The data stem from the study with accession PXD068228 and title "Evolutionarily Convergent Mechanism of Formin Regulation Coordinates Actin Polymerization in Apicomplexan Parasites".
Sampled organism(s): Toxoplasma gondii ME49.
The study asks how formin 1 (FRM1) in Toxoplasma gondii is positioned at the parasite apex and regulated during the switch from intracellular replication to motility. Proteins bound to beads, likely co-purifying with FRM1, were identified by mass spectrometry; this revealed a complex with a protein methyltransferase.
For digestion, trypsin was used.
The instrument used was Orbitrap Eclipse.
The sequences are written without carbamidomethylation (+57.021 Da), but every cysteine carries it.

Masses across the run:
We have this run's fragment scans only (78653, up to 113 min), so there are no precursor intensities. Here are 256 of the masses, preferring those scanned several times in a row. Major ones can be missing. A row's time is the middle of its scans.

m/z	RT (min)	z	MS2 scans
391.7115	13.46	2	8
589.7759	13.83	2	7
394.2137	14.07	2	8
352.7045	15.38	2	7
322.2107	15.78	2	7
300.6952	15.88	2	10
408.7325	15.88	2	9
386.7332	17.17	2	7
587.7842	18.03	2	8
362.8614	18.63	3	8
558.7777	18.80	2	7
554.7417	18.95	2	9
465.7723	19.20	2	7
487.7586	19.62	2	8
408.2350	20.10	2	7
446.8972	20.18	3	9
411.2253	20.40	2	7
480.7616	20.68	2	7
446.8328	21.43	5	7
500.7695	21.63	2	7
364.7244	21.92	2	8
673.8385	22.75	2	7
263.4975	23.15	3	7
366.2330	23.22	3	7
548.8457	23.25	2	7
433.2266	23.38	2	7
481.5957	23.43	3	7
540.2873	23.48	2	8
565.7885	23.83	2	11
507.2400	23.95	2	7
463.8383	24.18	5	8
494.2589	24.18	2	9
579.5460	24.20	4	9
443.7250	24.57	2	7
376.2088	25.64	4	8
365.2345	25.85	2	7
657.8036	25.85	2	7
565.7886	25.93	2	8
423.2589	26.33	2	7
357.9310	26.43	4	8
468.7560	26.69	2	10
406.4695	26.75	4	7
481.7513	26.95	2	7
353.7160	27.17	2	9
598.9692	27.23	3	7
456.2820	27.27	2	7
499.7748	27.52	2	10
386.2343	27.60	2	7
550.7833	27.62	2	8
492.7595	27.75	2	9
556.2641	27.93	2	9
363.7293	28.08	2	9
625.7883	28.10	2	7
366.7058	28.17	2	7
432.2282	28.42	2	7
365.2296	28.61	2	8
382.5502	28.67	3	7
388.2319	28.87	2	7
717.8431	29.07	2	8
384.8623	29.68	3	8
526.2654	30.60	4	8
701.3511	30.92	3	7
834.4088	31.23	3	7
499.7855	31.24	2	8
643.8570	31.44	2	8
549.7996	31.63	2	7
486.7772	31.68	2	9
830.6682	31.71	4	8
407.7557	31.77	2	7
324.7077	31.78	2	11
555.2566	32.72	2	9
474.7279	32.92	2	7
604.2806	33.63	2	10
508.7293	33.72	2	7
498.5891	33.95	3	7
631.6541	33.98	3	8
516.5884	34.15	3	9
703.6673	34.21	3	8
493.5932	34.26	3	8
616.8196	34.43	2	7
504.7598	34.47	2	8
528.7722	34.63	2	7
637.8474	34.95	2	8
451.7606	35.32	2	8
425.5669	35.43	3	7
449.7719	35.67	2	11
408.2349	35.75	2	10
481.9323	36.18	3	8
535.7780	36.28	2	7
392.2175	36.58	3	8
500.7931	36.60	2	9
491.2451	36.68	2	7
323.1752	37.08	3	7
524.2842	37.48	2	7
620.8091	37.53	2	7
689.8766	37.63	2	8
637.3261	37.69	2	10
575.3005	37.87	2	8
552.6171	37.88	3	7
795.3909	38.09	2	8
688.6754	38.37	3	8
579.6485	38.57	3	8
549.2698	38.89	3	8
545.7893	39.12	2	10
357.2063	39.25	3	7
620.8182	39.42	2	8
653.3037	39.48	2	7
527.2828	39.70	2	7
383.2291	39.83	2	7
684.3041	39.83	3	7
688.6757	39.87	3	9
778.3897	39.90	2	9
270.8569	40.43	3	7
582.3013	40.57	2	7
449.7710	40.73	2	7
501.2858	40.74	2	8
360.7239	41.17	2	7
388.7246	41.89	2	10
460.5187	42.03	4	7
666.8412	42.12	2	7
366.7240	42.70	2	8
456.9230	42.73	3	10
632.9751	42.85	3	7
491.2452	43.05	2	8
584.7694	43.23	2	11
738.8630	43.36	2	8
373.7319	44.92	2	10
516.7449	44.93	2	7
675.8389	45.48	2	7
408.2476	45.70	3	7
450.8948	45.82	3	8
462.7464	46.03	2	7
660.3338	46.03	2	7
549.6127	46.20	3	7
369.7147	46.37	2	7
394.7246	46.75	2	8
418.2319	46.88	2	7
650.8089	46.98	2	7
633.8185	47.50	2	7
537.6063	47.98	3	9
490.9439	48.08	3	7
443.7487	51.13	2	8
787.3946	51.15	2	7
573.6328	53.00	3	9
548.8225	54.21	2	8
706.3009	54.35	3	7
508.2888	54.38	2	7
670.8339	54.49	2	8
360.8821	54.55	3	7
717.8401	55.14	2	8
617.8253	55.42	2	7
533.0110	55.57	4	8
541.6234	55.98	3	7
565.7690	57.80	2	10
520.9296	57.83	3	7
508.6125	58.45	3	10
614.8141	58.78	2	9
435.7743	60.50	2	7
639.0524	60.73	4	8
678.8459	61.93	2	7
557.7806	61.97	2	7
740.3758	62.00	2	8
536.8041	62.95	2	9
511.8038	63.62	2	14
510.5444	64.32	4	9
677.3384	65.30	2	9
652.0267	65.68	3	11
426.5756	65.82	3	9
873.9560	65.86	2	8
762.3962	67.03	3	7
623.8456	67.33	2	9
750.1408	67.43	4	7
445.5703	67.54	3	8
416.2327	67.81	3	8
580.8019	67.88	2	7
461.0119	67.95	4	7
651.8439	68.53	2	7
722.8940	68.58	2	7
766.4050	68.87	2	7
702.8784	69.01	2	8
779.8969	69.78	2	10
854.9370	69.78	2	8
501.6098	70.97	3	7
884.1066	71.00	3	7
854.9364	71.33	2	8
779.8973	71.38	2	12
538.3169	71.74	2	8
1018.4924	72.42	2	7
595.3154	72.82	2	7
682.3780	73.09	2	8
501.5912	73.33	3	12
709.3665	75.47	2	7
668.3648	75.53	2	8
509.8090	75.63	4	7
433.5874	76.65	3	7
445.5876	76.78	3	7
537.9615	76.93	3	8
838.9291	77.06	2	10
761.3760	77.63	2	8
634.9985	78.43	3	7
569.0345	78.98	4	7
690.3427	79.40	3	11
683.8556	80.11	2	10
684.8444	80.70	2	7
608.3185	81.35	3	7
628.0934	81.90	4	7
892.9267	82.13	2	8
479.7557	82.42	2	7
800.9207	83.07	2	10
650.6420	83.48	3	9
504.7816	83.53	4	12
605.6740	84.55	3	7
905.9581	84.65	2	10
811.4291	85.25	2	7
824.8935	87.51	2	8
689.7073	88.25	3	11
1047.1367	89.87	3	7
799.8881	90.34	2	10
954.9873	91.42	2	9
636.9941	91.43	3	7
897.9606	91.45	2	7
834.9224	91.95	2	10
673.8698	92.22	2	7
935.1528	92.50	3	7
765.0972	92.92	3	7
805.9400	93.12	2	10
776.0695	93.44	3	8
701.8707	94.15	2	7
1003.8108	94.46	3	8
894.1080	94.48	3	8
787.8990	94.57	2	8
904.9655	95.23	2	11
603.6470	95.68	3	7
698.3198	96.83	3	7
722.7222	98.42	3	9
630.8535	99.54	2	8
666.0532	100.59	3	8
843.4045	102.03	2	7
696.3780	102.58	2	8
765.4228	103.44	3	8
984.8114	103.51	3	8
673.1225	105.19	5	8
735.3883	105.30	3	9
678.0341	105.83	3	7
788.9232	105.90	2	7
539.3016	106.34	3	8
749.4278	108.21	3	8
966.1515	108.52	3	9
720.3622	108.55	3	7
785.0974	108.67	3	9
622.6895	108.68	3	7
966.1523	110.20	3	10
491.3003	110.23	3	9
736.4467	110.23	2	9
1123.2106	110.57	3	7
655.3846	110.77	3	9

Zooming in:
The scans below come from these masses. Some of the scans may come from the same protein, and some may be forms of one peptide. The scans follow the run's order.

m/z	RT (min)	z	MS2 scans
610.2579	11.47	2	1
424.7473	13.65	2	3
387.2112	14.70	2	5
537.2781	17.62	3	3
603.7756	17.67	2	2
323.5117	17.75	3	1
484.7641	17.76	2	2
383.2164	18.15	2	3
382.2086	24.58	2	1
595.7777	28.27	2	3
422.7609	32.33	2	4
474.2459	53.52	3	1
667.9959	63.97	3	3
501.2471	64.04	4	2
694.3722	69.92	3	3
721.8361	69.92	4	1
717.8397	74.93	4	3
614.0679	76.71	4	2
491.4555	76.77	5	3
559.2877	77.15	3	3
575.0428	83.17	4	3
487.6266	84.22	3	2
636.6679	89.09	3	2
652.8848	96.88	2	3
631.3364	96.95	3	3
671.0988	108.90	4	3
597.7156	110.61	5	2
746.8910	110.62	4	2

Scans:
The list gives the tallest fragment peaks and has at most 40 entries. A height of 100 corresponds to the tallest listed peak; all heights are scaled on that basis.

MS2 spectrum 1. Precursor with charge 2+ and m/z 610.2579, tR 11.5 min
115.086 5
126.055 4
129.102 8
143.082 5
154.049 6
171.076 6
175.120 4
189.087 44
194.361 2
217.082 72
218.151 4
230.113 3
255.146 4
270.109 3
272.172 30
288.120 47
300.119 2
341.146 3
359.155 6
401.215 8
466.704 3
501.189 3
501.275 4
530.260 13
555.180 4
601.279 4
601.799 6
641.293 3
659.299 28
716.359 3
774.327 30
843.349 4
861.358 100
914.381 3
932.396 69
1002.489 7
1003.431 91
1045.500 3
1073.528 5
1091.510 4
First choice: SEAASDEEEPR - confident
Assignments:
115.086  int(AA-28)
143.082  int(AA)
175.120  y1
189.087  a2
217.082  b2
230.113  int(AAS)
255.146  y2-17
270.109  b3-18
272.172  y2
288.120  b3
341.146  b4-18
359.155  b4
401.215  y3
466.704  y8^2+
530.260  y4
641.293  y5-18
659.299  y5
774.327  y6
843.349  y7-18
861.358  y7
914.381  y8-18
932.396  y8
1003.431  y9

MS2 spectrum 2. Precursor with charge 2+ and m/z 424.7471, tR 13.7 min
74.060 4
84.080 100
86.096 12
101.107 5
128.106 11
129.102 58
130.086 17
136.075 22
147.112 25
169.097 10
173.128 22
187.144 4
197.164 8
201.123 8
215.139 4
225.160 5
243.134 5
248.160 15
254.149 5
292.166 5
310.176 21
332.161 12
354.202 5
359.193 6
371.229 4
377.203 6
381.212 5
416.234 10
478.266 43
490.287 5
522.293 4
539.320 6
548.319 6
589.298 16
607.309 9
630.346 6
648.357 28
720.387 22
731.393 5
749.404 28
First choice: KLEPAYK - confident
Assignments:
84.080  imm. K-17
86.096  imm. L/I
101.107  a1
129.102  y1-18
130.086  y1-17
136.075  imm. Y
147.112  y1
225.160  b2-17
292.166  y2-18
310.176  y2
332.161  int(PAY)
354.202  b3-17
371.229  b3
381.212  y3
416.234  p-17^2+
478.266  y4
522.293  b5-17
539.320  b5
589.298  y5-18
607.309  y5
720.387  y6

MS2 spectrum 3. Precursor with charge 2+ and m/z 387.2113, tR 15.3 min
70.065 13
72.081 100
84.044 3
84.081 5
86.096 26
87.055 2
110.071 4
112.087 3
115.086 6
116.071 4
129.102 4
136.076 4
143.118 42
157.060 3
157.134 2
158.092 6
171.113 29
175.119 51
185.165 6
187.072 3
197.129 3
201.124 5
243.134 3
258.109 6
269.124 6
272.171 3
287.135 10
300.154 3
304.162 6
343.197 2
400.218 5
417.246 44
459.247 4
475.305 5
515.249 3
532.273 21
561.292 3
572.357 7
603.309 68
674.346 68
First choice: VAADIER - confident
Assignments:
72.081  imm. V
84.044  imm. E-18
86.096  imm. L/I
112.087  imm. R-17
143.118  a2
158.092  y1-17
171.113  b2
175.119  y1
187.072  int(AD)
243.134  int(IE)
258.109  int(AAD)
287.135  y2-17
300.154  int(ADI)
304.162  y2
400.218  y3-17
417.246  y3
515.249  y4-17
532.273  y4
603.309  y5
674.346  y6

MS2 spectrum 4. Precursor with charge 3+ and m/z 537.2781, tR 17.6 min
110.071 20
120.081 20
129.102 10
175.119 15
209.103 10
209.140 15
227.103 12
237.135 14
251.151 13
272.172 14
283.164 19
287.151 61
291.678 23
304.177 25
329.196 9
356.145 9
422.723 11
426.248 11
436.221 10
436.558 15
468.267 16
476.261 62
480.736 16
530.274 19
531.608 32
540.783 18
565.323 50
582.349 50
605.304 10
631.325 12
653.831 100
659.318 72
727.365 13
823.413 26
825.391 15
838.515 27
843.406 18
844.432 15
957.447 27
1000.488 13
First choice: FRPEEPSNAPGRPR - confident
Assignments:
120.081  imm. F
175.119  y1
227.103  int(PE)
272.172  y2
283.164  y5-17^2+
287.151  b2-17
291.678  y5^2+
304.177  b2
356.145  int(PEE)
436.221  y12^3+
436.558  y12^3+ 13C
468.267  y4-17
476.261  y9^2+
530.274  b4
531.608  p-17^3+
540.783  y10^2+
565.323  y5-17
582.349  y5
605.304  y11^2+
631.325  a5
653.831  y12^2+
659.318  b5
825.391  b7-18
843.406  b7
957.447  b8

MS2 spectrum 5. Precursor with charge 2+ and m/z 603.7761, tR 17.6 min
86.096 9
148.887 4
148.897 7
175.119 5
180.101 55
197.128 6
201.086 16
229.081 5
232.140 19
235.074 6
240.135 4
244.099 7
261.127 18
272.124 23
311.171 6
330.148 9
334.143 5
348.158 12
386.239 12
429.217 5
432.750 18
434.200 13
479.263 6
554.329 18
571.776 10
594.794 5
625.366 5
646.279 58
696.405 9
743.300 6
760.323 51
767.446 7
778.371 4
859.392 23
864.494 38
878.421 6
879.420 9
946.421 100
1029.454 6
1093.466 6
First choice: IM(+15.99)SVNPDSDGR - confident
Assignments:
86.096  imm. L/I
175.119  y1
197.128  b2-64
232.140  y2
235.074  int(M(+15.99)S)
261.127  b2
311.171  int(VNP)
330.148  b3-18
334.143  int(M(+15.99)SV)
348.158  b3
429.217  b4-18
434.200  y4
571.776  p-64^2+
646.279  y6
743.300  y7-17
760.323  y7
859.392  y8
946.421  y9
1029.454  y10-64
1093.466  y10

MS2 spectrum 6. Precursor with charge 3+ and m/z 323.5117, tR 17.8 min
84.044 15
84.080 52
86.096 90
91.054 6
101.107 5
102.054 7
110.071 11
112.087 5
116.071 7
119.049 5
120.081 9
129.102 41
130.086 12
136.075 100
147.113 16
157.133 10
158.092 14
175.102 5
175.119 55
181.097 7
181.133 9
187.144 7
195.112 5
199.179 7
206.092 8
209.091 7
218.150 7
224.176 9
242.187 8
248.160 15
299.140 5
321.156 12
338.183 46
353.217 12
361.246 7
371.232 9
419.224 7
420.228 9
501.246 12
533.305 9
First choice: KLEPYYR - confident
Assignments:
84.044  imm. E-18
84.080  imm. K-17
86.096  imm. L/I
101.107  a1
102.054  imm. E
112.087  imm. R-17
136.075  imm. Y
158.092  y1-17
175.119  y1
224.176  b2-18
242.187  b2
321.156  y2-17
338.183  y2
353.217  b3-18
371.232  b3
501.246  y3

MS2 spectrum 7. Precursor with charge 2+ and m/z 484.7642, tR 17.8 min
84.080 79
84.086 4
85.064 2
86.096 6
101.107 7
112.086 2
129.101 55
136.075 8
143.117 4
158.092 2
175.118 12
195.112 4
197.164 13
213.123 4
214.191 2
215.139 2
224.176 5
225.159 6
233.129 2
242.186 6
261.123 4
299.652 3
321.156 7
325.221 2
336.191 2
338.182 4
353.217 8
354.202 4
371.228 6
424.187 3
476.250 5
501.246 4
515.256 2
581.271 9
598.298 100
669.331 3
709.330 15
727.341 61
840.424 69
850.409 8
Same neutral mass as scan 6, at another charge and at about the same time. Recurring here: that scan's b2, b3, y1, y2 and y3.
First choice: KLEPYYR - confident
Assignments:
84.080  imm. K-17
86.096  imm. L/I
101.107  a1
112.086  imm. R-17
136.075  imm. Y
158.092  y1-17
175.118  y1
214.191  a2
224.176  b2-18
225.159  b2-17
233.129  int(PY-28)
242.186  b2
261.123  int(PY)
299.652  y4^2+
321.156  y2-17
338.182  y2
353.217  b3-18
354.202  b3-17
371.228  b3
424.187  int(PYY)
476.250  p-17^2+
501.246  y3
581.271  y4-17
598.298  y4
709.330  y5-18
727.341  y5
840.424  y6

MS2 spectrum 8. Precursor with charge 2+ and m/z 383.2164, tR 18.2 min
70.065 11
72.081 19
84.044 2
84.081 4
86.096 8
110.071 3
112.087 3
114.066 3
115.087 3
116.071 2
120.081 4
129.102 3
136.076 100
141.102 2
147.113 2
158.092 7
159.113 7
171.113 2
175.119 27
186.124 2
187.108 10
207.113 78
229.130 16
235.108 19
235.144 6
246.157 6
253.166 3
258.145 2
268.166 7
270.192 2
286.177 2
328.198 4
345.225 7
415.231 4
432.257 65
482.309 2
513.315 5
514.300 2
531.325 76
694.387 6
First choice: AYVSVAR - confident
Assignments:
72.081  imm. V
112.087  imm. R-17
136.076  imm. Y
158.092  y1-17
159.113  int(VS-28)
171.113  int(VA)
175.119  y1
187.108  int(VS)
207.113  a2
229.130  y2-17
235.108  b2
246.157  y2
258.145  int(SVA)
268.166  int(VSV-18)
286.177  int(VSV)
328.198  y3-17
345.225  y3
415.231  y4-17
432.257  y4
513.315  y5-18
514.300  y5-17
531.325  y5
694.387  y6

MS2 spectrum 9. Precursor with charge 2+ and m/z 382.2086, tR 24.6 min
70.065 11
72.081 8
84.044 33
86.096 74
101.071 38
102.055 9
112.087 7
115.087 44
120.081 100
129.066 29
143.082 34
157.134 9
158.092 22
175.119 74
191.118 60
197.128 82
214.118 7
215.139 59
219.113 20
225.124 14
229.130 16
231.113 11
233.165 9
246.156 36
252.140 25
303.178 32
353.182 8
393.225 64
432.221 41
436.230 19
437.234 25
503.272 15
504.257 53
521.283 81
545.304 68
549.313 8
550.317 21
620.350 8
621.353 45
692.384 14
First choice: AFLEGAR - confident
Assignments:
84.044  imm. E-18
86.096  imm. L/I
101.071  int(GA-28)
102.055  imm. E
112.087  imm. R-17
120.081  imm. F
129.066  int(GA)
158.092  y1-17
175.119  y1
191.118  a2
219.113  b2
229.130  y2-17
246.156  y2
303.178  y3
432.221  y4
545.304  y5
Probable co-eluting peptide: AAALFNR/2 at m/z 381.72, with b2 143.082, b3 214.118, y3 436.230, y4 549.313, y5 620.350

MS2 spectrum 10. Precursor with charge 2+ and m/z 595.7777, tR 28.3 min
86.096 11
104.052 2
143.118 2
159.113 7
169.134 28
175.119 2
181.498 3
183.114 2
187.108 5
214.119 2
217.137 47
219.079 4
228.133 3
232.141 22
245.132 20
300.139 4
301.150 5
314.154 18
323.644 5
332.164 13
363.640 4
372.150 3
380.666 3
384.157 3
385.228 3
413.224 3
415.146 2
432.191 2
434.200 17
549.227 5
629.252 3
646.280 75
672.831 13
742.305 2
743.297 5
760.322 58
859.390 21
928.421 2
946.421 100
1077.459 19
Relative to scan 5, this peptide measures about 16.00 Da lighter. Recurring here: that scan's y1, y2, y4, y6, y7, y8 and y9. Shifted by that mass: scan 5's b2 to 245.132, b3 to 332.164, y10 to 1077.459.
First choice: IMSVNPDSDGR - confident
Assignments:
86.096  imm. L/I
104.052  imm. M
159.113  int(SV-28)
175.119  y1
187.108  int(SV)
214.119  int(VN)
217.137  a2
219.079  int(MS)
232.141  y2
245.132  b2
301.150  int(SVN)
314.154  b3-18
323.644  y6^2+
332.164  b3
372.150  y7-17^2+
380.666  y7^2+
413.224  b4-18
415.146  int(PDSD)
432.191  int(MSVN)
434.200  y4
549.227  y5
629.252  y6-17
646.280  y6
742.305  y7-18
743.297  y7-17
760.322  y7
859.390  y8
928.421  y9-18
946.421  y9
1077.459  y10

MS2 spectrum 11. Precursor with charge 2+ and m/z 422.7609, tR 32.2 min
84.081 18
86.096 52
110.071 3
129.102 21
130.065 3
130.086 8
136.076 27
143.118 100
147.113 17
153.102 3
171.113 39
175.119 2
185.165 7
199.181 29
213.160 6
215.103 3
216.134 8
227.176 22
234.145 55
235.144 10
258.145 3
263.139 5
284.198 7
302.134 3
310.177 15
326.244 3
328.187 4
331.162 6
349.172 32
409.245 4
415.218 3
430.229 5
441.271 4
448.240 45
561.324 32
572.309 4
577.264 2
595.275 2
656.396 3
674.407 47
First choice: AVLIVDSK - confident
Assignments:
84.081  imm. K-17
86.096  imm. L/I
129.102  y1-18
130.086  y1-17
143.118  a2
147.113  y1
153.102  b2-18
171.113  b2
185.165  int(VL-28)
199.181  int(LI-28)
213.160  int(VL)
215.103  int(VD)
216.134  y2-18
227.176  int(LI)
234.145  y2
284.198  b3
302.134  int(VDS)
326.244  int(VLI)
328.187  int(IVD)
331.162  y3-18
349.172  y3
415.218  int(IVDS)
430.229  y4-18
441.271  int(LIVD)
448.240  y4
561.324  y5
656.396  y6-18
674.407  y6

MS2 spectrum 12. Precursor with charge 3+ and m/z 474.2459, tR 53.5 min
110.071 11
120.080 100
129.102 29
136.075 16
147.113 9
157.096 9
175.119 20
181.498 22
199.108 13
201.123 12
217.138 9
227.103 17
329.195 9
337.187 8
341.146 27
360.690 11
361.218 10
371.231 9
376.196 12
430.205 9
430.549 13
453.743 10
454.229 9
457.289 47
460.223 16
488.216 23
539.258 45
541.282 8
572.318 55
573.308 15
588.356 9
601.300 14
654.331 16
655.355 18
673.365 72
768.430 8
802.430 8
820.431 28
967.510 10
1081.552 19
First choice: LPENFFTDGRPK - confident
Assignments:
120.080  imm. F
129.102  y1-18
147.113  y1
199.108  int(PE-28)
227.103  int(PE)
337.187  y6^2+
341.146  int(PEN)
430.205  int(TDGR)
454.229  b4
457.289  y4
488.216  int(PENF)
541.282  y9^2+
572.318  y5
573.308  a5
601.300  b5
654.331  y11^2+
655.355  y6-18
673.365  y6
802.430  y7-18
820.431  y7
967.510  y8
1081.552  y9

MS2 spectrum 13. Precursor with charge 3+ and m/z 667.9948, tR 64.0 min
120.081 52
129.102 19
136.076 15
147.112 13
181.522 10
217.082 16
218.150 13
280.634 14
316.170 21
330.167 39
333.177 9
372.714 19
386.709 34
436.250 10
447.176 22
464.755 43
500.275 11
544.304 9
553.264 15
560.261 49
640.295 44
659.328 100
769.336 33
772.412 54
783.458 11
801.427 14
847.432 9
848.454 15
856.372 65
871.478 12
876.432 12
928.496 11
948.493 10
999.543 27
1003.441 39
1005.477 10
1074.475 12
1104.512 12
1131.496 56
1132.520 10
First choice: DHGHLVIVGAFSESGYDAK - confident
Assignments:
120.081  imm. F
129.102  y1-18
136.076  imm. Y
147.112  y1
217.082  int(SE)
218.150  y2
280.634  b5^2+
330.167  b6^2+
333.177  y3
386.709  b7^2+
436.250  b8^2+
447.176  b4
464.755  b9^2+
500.275  b10^2+
553.264  y5
560.261  b5
640.295  y6
659.328  b6
769.336  y7
772.412  b7
856.372  y8
871.478  b8
928.496  b9
999.543  b10
1003.441  y9
1074.475  y10
1131.496  y11

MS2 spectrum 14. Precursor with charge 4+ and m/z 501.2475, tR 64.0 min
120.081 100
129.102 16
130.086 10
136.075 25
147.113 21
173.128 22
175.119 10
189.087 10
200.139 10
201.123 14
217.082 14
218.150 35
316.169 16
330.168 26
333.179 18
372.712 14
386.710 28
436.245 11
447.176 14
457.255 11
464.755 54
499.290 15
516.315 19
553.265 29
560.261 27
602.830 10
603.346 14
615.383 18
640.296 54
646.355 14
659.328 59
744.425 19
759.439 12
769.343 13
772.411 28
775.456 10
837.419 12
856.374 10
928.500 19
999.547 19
The same neutral mass as scan 13, in a different charge state and at about the same time. Recurring here: scan 13's b10, y1, y2, y3, y5, y6, y7 and y8.
First choice: DHGHLVIVGAFSESGYDAK - confident
Assignments:
120.081  imm. F
129.102  y1-18
130.086  y1-17
136.075  imm. Y
147.113  y1
189.087  int(SE-28)
200.139  y2-18
201.123  y2-17
217.082  int(SE)
218.150  y2
330.168  b6^2+
333.179  y3
386.710  b7^2+
436.245  b8^2+
447.176  b4
464.755  b9^2+
553.265  y5
560.261  b5
640.296  y6
659.328  b6
769.343  y7
772.411  b7
856.374  y8
928.500  b9
999.547  b10

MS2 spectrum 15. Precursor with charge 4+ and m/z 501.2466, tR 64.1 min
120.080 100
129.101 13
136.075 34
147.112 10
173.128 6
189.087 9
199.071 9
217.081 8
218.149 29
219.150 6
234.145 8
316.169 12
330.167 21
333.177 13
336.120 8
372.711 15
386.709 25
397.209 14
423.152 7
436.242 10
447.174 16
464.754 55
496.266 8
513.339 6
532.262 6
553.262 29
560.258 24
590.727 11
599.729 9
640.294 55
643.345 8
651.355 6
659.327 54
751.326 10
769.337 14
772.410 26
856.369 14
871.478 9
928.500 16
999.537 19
The same precursor as scan 14 and at about the same time. Shared peaks include scan 14's b10, y1, y2, y3, y5, y6, y7 and y8.
First choice: DHGHLVIVGAFSESGYDAK - confident
Assignments:
120.080  imm. F
129.101  y1-18
136.075  imm. Y
147.112  y1
189.087  int(SE-28)
199.071  int(SE-18)
217.081  int(SE)
218.149  y2
330.167  b6^2+
333.177  y3
336.120  int(GYD)
386.709  b7^2+
423.152  int(SGYD)
436.242  b8^2+
447.174  b4
464.754  b9^2+
532.262  a5
553.262  y5
560.258  b5
640.294  y6
659.327  b6
751.326  y7-18
769.337  y7
772.410  b7
856.369  y8
871.478  b8
928.500  b9
999.537  b10

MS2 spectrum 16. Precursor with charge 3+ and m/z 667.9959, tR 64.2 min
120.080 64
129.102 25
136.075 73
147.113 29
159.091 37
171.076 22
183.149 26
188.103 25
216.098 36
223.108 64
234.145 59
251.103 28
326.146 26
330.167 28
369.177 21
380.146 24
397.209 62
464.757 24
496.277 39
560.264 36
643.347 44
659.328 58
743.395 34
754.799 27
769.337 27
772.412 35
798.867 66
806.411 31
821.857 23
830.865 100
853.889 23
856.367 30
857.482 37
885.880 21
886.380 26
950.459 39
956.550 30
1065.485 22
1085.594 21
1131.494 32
Same precursor as scan 13 and at about the same time. The peaks in common include that scan's b6, b6^2+, b7, b9^2+, y1, y7, y8 and y11.
First choice: DHGHLVIVGAFSESGYDAK - fairly confident
Assignments:
120.080  imm. F
129.102  y1-18
136.075  imm. Y
147.113  y1
330.167  b6^2+
464.757  b9^2+
560.264  b5
659.328  b6
769.337  y7
772.412  b7
856.367  y8
1131.494  y11

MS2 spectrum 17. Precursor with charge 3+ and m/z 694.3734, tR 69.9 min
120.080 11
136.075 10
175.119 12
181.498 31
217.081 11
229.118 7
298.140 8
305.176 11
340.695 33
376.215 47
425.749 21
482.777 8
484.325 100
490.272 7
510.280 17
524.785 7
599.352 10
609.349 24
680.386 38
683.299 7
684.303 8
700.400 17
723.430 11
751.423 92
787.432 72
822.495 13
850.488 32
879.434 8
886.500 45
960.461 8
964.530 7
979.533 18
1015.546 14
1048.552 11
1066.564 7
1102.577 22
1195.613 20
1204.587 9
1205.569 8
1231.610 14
First choice: RNPAAVAAVESEVSTDPIVR - confident
Assignments:
175.119  y1
217.081  int(ES)
229.118  int(VE)
305.176  b6^2+
340.695  b7^2+
376.215  b8^2+
425.749  b9^2+
484.325  y4
490.272  b10^2+
510.280  b5
524.785  b11-18^2+
599.352  y5
609.349  b6
680.386  b7
700.400  y6
723.430  a8
751.423  b8
787.432  y7
822.495  a9
850.488  b9
886.500  y8
979.533  b10
1015.546  y9
1048.552  b11-18
1066.564  b11
1102.577  y10
1195.613  b12
1231.610  y11

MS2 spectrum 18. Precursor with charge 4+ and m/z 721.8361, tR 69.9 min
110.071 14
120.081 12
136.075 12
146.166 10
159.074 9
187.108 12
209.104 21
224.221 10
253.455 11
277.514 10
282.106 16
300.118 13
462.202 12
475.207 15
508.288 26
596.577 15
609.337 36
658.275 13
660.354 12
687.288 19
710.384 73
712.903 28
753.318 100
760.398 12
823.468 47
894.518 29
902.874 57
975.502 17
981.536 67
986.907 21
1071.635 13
First choice: HAHEPDVHM(+15.99)YTGNPSDVSALTTFVSR - fairly confident
Assignments:
110.071  imm. H
120.081  imm. F
136.075  imm. Y
159.074  b4^3+
187.108  int(VS)
209.104  b2
300.118  int(PSD)
475.207  b4
508.288  y4
609.337  y5
687.288  b6
710.384  y6
753.318  b13^2+
823.468  y7
894.518  y8
902.874  b16^2+
981.536  y9
986.907  b18-18^2+

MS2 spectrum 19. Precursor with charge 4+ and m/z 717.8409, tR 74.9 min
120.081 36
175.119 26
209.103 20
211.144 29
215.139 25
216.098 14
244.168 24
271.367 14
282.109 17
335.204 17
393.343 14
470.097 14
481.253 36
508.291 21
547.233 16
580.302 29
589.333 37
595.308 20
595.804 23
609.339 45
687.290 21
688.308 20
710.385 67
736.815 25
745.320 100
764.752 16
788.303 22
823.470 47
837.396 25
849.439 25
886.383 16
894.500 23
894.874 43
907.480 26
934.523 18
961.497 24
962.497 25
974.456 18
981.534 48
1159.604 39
Compared with scan 18, the neutral mass is about 15.98 Da lighter. Shared peaks include scan 18's b2, b6, y4, y5, y6, y7, y8 and y9. Moved by the same mass, divided by the ion's charge: scan 18's b13^2+ to 745.320, b16^2+ to 894.874.
First choice: HAHEPDVHMYTGNPSDVSALTTFVSR - fairly confident
Assignments:
120.081  imm. F
175.119  y1
209.103  b2
215.139  int(LT)
508.291  y4
609.339  y5
687.290  b6
688.308  b12^2+
710.385  y6
736.815  b13-17^2+
745.320  b13^2+
823.470  y7
894.500  y8
894.874  b16^2+
981.534  y9

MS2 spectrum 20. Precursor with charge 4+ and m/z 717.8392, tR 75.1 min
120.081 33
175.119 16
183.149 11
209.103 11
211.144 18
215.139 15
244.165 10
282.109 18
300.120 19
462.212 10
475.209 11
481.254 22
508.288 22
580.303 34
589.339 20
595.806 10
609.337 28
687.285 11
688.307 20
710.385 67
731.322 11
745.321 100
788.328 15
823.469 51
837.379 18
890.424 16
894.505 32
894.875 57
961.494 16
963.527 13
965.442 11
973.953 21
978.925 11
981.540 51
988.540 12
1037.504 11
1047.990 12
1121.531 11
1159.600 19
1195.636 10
The same precursor as scan 19 and at about the same time. Recurring here: scan 19's b16^2+, y1, y4, y5, y6, y7, y8 and y9.
First choice: HAHEPDVHMYTGNPSDVSALTTFVSR - confident
Assignments:
120.081  imm. F
175.119  y1
209.103  b2
215.139  int(LT)
282.109  int(PSD-18)
300.120  int(PSD)
462.212  b8^2+
475.209  b4
508.288  y4
609.337  y5
687.285  b6
710.385  y6
745.321  b13^2+
823.469  y7
894.505  y8
894.875  b16^2+
963.527  y9-18
978.925  b18-18^2+
981.540  y9
1195.636  y11

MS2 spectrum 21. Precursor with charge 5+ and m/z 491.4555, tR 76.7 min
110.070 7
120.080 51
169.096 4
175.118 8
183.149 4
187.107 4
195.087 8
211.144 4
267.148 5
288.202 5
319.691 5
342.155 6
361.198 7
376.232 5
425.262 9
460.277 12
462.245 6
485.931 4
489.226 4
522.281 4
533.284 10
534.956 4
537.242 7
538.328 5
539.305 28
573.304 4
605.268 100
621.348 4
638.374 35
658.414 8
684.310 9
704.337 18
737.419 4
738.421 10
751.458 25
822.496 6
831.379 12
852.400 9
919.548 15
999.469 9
First choice: RFGEDVFFGHVQDPALVNHLR - confident
Assignments:
110.070  imm. H
120.080  imm. F
169.096  int(PA)
175.118  y1
195.087  int(GH)
288.202  y2
319.691  y5^2+
342.155  int(FGH)
361.198  b3
376.232  y6^2+
425.262  y3
460.277  y8^2+
485.931  y13^3+
489.226  int(FFGH)
522.281  y4-17
534.956  y14^3+
539.305  y4
573.304  y10-17^2+
605.268  b5
621.348  y5-17
638.374  y5
704.337  b6
751.458  y6
822.496  y7
919.548  y8

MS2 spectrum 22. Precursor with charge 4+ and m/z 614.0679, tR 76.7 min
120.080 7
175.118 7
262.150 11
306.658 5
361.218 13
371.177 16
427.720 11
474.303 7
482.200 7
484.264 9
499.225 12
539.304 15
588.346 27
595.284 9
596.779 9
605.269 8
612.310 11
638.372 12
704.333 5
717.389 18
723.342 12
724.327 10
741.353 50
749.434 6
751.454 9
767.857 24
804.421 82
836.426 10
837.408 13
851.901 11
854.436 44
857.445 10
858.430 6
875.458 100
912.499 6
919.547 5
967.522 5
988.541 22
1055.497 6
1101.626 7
Same neutral mass as scan 21, at another charge and at about the same time. Shared peaks include that scan's b5, b6, y1, y4, y5, y6 and y8.
First choice: RFGEDVFFGHVQDPALVNHLR - fairly confident
Assignments:
120.080  imm. F
175.118  y1
539.304  y4
596.779  b10^2+
605.269  b5
638.372  y5
704.333  b6
751.454  y6
767.857  b13^2+
851.901  b15^2+
875.458  y15^2+
919.547  y8
1055.497  b9

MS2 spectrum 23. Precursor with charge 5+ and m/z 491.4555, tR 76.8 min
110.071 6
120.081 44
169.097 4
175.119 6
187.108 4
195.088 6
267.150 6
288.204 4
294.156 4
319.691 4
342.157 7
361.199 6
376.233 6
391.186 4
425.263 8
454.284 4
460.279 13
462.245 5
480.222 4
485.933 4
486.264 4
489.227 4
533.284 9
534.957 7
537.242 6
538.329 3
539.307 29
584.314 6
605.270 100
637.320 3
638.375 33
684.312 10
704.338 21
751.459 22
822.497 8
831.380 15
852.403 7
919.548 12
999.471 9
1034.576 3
Same precursor as scan 21 and at about the same time. Recurring here: scan 21's y5^2+, y6, y6^2+, y7, y8, y8^2+, y13^3+ and y14^3+.
First choice: RFGEDVFFGHVQDPALVNHLR - confident
Assignments:
110.071  imm. H
120.081  imm. F
169.097  int(PA)
175.119  y1
195.088  int(GH)
288.204  y2
294.156  int(GHV)
319.691  y5^2+
342.157  int(FGH)
361.199  b3
376.233  y6^2+
425.263  y3
460.279  y8^2+
480.222  int(HVQD)
485.933  y13^3+
486.264  y13^3+ 13C
489.227  int(FFGH)
534.957  y14^3+
539.307  y4
605.270  b5
638.375  y5
704.338  b6
751.459  y6
822.497  y7
919.548  y8
1034.576  y9

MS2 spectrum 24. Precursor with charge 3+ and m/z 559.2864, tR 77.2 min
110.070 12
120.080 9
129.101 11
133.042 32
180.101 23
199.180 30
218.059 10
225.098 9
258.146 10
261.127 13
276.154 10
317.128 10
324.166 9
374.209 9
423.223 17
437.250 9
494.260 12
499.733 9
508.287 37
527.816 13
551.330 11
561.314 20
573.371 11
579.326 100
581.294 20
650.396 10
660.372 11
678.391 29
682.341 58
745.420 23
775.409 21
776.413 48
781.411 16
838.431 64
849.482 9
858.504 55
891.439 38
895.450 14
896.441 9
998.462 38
First choice: HSVLAAVCGVTSAFEK - confident
Assignments:
110.070  imm. H
120.080  imm. F
129.101  y1-18
133.042  imm. C(cam)
218.059  int(CG)
225.098  b2
258.146  y2-18
276.154  y2
317.128  int(VCG)
324.166  b3
423.223  y3
437.250  b4
494.260  y4
499.733  y9^2+
508.287  b5
551.330  a6
561.314  b6-18
579.326  b6
581.294  y5
650.396  a7
678.391  b7
682.341  y6
781.411  y7
838.431  b8
895.450  b9
998.462  y9

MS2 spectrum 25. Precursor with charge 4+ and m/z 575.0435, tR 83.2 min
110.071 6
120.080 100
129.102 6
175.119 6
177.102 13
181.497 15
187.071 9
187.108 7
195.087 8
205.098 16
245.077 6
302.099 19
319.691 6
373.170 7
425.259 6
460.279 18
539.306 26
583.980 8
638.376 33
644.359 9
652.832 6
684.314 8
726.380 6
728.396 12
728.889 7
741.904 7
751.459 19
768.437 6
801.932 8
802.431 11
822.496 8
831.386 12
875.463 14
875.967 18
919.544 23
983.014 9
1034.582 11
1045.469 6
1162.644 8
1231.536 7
Relative to scan 21, the neutral mass is about 156.10 Da lighter. Recurring here: that scan's y3, y4, y5, y5^2+, y6, y7, y8 and y8^2+. Shifted by that mass: scan 21's b3 to 205.098 (b2 here).
First choice: FGEDVFFGHVQDPALVNHLR - confident
Assignments:
110.071  imm. H
120.080  imm. F
175.119  y1
177.102  a2
187.071  int(GE)
195.087  int(GH)
205.098  b2
245.077  int(ED)
302.099  int(GED)
319.691  y5^2+
425.259  y3
460.279  y8^2+
539.306  y4
583.980  y15^3+
638.376  y5
728.396  y13^2+
751.459  y6
801.932  y14^2+
802.431  y14^2+ 13C
822.496  y7
875.463  y15^2+
875.967  y15^2+ 13C
919.544  y8
1034.582  y9
1162.644  y10

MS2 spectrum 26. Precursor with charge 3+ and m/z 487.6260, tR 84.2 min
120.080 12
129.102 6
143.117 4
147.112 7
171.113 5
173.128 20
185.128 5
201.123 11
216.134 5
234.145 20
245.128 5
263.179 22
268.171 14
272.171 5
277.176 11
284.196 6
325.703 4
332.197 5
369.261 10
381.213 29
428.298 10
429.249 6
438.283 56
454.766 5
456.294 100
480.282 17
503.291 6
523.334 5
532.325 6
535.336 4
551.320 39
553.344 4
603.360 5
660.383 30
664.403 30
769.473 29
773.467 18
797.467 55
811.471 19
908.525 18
First choice: RLVSPPFIAVFSK - confident
Assignments:
120.080  imm. F
129.102  y1-18
143.117  int(AV-28)
147.112  y1
171.113  int(AV)
185.128  int(IA)
216.134  y2-18
234.145  y2
245.128  int(PF)
268.171  b5-18^2+
277.176  b5^2+
284.196  int(IAV)
325.703  b6^2+
332.197  int(FIA)
369.261  b3
381.213  y3
428.298  a4
429.249  int(PFIA)
438.283  b4-18
454.766  y8^2+
456.294  b4
480.282  y4
503.291  y9^2+
535.336  b5-18
551.320  y5
553.344  b5
664.403  y6
769.473  a7
797.467  b7
811.471  y7
908.525  y8

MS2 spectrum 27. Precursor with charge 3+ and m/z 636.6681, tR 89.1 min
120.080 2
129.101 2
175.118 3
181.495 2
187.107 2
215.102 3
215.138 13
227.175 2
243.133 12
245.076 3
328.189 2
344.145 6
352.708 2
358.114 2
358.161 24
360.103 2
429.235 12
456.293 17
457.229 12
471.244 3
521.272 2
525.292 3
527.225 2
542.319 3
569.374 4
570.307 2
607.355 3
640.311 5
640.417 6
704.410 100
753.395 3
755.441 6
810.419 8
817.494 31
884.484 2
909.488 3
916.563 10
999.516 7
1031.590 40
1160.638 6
First choice: HM(+15.99)LELLGVDEDALPALR - confident
Assignments:
175.118  y1
456.293  y4
527.225  b4
569.374  y5
640.311  b5
640.417  y6
753.395  b6
755.441  y7
810.419  b7
884.484  y8
909.488  b8
999.516  y9

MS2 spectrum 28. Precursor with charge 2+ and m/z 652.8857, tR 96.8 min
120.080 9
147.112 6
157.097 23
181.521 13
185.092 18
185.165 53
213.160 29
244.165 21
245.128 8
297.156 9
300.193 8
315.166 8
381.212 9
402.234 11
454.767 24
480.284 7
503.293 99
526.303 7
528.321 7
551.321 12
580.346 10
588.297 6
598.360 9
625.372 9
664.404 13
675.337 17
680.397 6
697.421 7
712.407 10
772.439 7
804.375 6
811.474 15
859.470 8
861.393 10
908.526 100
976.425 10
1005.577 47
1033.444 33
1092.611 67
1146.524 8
Compared with scan 26, this peptide measures about 156.10 Da lighter. Shared peaks include that scan's y3, y4, y5, y6, y7, y8, y8^2+ and y9^2+. Moved by the same mass: scan 26's b3 to 213.160 (b2 here), b4 to 300.193 (b3 here).
First choice: LVSPPFIAVFSK - confident
Assignments:
120.080  imm. F
147.112  y1
157.097  int(SP-28)
185.092  int(SP)
185.165  a2
213.160  b2
245.128  int(PF)
300.193  b3
381.212  y3
454.767  y8^2+
480.284  y4
503.293  y9^2+
526.303  int(PPFIA)
528.321  int(PFIAV)
551.321  y5
625.372  int(PPFIAV)
664.404  y6
811.474  y7
908.526  y8
1005.577  y9
1092.611  y10

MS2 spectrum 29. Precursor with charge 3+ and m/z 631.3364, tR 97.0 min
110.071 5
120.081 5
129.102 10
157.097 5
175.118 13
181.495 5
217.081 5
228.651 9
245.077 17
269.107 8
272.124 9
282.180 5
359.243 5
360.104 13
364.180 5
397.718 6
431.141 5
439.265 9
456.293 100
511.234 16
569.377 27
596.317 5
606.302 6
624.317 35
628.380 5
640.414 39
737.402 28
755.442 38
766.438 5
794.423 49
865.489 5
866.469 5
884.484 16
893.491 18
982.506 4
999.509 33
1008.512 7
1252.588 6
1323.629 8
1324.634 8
Against scan 27, this peptide measures about 16.00 Da lighter. Shared peaks include scan 27's y1, y4, y5, y6, y7, y8 and y9. Moved by the same mass: that scan's b4 to 511.234, b5 to 624.317, b6 to 737.402, b7 to 794.423, b8 to 893.491.
First choice: HMLELLGVDEDALPALR - confident
Assignments:
110.071  imm. H
129.102  int(GV-28)
157.097  int(GV)
175.118  y1
217.081  int(DE-28)
228.651  y4^2+
245.077  int(DE)
269.107  b2
272.124  int(GVD)
282.180  int(ALP)
359.243  y3
360.104  int(DED)
364.180  b3-18
397.718  b7^2+
431.141  int(DEDA)
439.265  y4-17
456.293  y4
511.234  b4
569.377  y5
606.302  b5-18
624.317  b5
640.414  y6
737.402  b6
755.442  y7
794.423  b7
866.469  y8-18
884.484  y8
893.491  b8
999.509  y9
1008.512  b9
1252.588  b11
1323.629  b12
1324.634  b12 13C

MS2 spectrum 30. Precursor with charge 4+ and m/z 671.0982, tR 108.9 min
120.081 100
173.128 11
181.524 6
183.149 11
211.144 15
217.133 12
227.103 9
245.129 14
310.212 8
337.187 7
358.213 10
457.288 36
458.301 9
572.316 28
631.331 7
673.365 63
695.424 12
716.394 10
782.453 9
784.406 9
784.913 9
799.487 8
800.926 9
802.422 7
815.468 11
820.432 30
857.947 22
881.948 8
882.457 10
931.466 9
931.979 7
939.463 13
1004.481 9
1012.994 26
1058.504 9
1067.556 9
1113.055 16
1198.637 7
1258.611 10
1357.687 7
Against scan 12, this peptide measures about 1260.65 Da heavier. Recurring here: scan 12's y5, y6, y6^2+ and y7.
First choice: FPLVSIFDADRLPENFFTDGRPK - confident
Assignments:
120.081  imm. F
183.149  int(PL-28)
211.144  int(PL)
217.133  a2
227.103  int(PE)
245.129  b2
310.212  int(PLV)
337.187  y6^2+
358.213  b3
457.288  b4
572.316  y5
631.331  b11^2+
673.365  y6
800.926  b14^2+
802.422  y7-18
820.432  y7
857.947  b15^2+
881.948  y15^2+
882.457  y15^2+ 13C
931.466  b16^2+
939.463  y16^2+
1004.481  y17-17^2+
1012.994  y17^2+
1113.055  b19^2+

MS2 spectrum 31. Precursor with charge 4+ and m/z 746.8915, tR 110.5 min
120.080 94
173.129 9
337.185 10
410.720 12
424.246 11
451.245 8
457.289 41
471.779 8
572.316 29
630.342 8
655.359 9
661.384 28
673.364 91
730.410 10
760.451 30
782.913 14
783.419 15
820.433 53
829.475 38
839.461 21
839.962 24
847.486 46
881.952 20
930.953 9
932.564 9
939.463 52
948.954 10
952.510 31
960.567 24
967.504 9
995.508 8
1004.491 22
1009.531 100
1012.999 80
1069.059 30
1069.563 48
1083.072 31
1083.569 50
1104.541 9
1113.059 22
Compared with scan 30, this peptide measures about 303.17 Da heavier. Shared peaks include scan 30's y5, y6, y6^2+, y7, y15^2+, y16^2+ and y17^2+. Shifted by that mass, divided by the ion's charge: that scan's b3 to 661.384 (b5 here), b4 to 760.451 (b6 here), b11^2+ to 782.913 (b13^2+ here), b14^2+ to 952.510 (b16^2+ here), b15^2+ to 1009.531 (b17^2+ here).
First choice: FRFPLVSIFDADRLPENFFTDGRPK - confident
Assignments:
120.080  imm. F
337.185  y6^2+
410.720  y7^2+
424.246  b7^2+
451.245  b3
457.289  y4
471.779  b8-18^2+
572.316  y5
655.359  y6-18
661.384  b5
673.364  y6
760.451  b6
782.913  b13^2+
783.419  b13^2+ 13C
820.433  y7
829.475  b7-18
839.461  b14^2+
839.962  b14^2+ 13C
847.486  b7
881.952  y15^2+
930.953  y16-17^2+
939.463  y16^2+
952.510  b16^2+
960.567  b8
967.504  y8
1004.491  y17-17^2+
1009.531  b17^2+
1012.999  y17^2+
1083.072  b18^2+
1083.569  b18^2+ 13C
1104.541  y19-17^2+
1113.059  y19^2+

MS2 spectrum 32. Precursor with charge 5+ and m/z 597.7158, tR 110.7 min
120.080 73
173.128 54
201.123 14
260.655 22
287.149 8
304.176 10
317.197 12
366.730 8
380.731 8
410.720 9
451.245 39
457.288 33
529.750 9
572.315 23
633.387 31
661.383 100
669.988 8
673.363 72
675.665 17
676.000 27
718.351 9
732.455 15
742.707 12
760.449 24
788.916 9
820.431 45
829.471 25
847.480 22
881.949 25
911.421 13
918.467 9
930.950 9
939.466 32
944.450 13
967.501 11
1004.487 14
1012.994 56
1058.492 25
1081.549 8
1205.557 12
Same neutral mass as scan 31, at another charge and at about the same time. Shared peaks include that scan's y5, y6, y7, y7^2+, y8, y15^2+, y16^2+ and y17^2+.
First choice: FRFPLVSIFDADRLPENFFTDGRPK - confident
Assignments:
120.080  imm. F
173.128  int(SI-28)
201.123  int(SI)
287.149  b2-17
304.176  b2
380.731  b6^2+
410.720  y7^2+
451.245  b3
457.288  y4
572.315  y5
633.387  a5
661.383  b5
673.363  y6
675.665  y17^3+
676.000  y17^3+ 13C
732.455  a6
760.449  b6
788.916  y13^2+
820.431  y7
829.471  b7-18
847.480  b7
881.949  y15^2+
930.950  y16-17^2+
939.466  y16^2+
967.501  y8
1004.487  y17-17^2+
1012.994  y17^2+
1081.549  y9

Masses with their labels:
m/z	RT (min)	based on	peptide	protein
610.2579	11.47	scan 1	SEAASDEEEPR	protein disulfide-isomerase (A0A125YVC1)
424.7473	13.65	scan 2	KLEPAYK	protein disulfide-isomerase (A0A125YVC1)
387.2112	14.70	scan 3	VAADIER	protein disulfide-isomerase (A0A125YVC1)
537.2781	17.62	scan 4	FRPEEPSNAPGRPR	protein disulfide-isomerase (A0A125YVC1)
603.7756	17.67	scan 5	IM(+15.99)SVNPDSDGR	protein disulfide-isomerase (A0A125YVC1)
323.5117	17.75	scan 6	KLEPYYR	protein disulfide-isomerase (A0A125YVC1)
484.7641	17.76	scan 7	KLEPYYR	protein disulfide-isomerase (A0A125YVC1)
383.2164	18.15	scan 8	AYVSVAR	protein disulfide-isomerase (A0A125YVC1)
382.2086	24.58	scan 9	AFLEGAR	protein disulfide-isomerase (A0A125YVC1)
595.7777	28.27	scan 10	IMSVNPDSDGR	protein disulfide-isomerase (A0A125YVC1)
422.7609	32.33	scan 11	AVLIVDSK	protein disulfide-isomerase (A0A125YVC1)
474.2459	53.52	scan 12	LPENFFTDGRPK	protein disulfide-isomerase (A0A125YVC1)
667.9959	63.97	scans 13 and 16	DHGHLVIVGAFSESGYDAK	protein disulfide-isomerase (A0A125YVC1)
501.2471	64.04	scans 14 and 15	DHGHLVIVGAFSESGYDAK	protein disulfide-isomerase (A0A125YVC1)
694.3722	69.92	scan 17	RNPAAVAAVESEVSTDPIVR	protein disulfide-isomerase (A0A125YVC1)
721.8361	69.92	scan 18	HAHEPDVHM(+15.99)YTGNPSDVSALTTFVSR	protein disulfide-isomerase (A0A125YVC1)
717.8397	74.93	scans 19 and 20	HAHEPDVHMYTGNPSDVSALTTFVSR	protein disulfide-isomerase (A0A125YVC1)
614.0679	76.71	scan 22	RFGEDVFFGHVQDPALVNHLR	protein disulfide-isomerase (A0A125YVC1)
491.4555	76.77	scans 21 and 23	RFGEDVFFGHVQDPALVNHLR	protein disulfide-isomerase (A0A125YVC1)
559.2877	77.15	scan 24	HSVLAAVCGVTSAFEK	protein disulfide-isomerase (A0A125YVC1)
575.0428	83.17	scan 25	FGEDVFFGHVQDPALVNHLR	protein disulfide-isomerase (A0A125YVC1)
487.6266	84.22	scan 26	RLVSPPFIAVFSK	protein disulfide-isomerase (A0A125YVC1)
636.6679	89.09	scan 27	HM(+15.99)LELLGVDEDALPALR	protein disulfide-isomerase (A0A125YVC1)
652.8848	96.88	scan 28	LVSPPFIAVFSK	protein disulfide-isomerase (A0A125YVC1)
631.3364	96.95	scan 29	HMLELLGVDEDALPALR	protein disulfide-isomerase (A0A125YVC1)
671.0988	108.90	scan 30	FPLVSIFDADRLPENFFTDGRPK	protein disulfide-isomerase (A0A125YVC1)
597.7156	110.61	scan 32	FRFPLVSIFDADRLPENFFTDGRPK	protein disulfide-isomerase (A0A125YVC1)
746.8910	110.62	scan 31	FRFPLVSIFDADRLPENFFTDGRPK	protein disulfide-isomerase (A0A125YVC1)

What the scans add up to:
- Scans 1, 2, 3, 4, 5, 6, 7, 8, 9, 10, 11, 12, 13, 14, 15, 16, 17, 18, 19, 20, 21, 22, 23, 24, 25, 26, 27, 28, 29, 30, 31 and 32: 21 peptides of protein disulfide-isomerase (TGME49_224060, A0A125YVC1). These scans cover residues 214-260, 272-377, 381-424, 431-444, 466-483 and 519-525 of its 622 residues.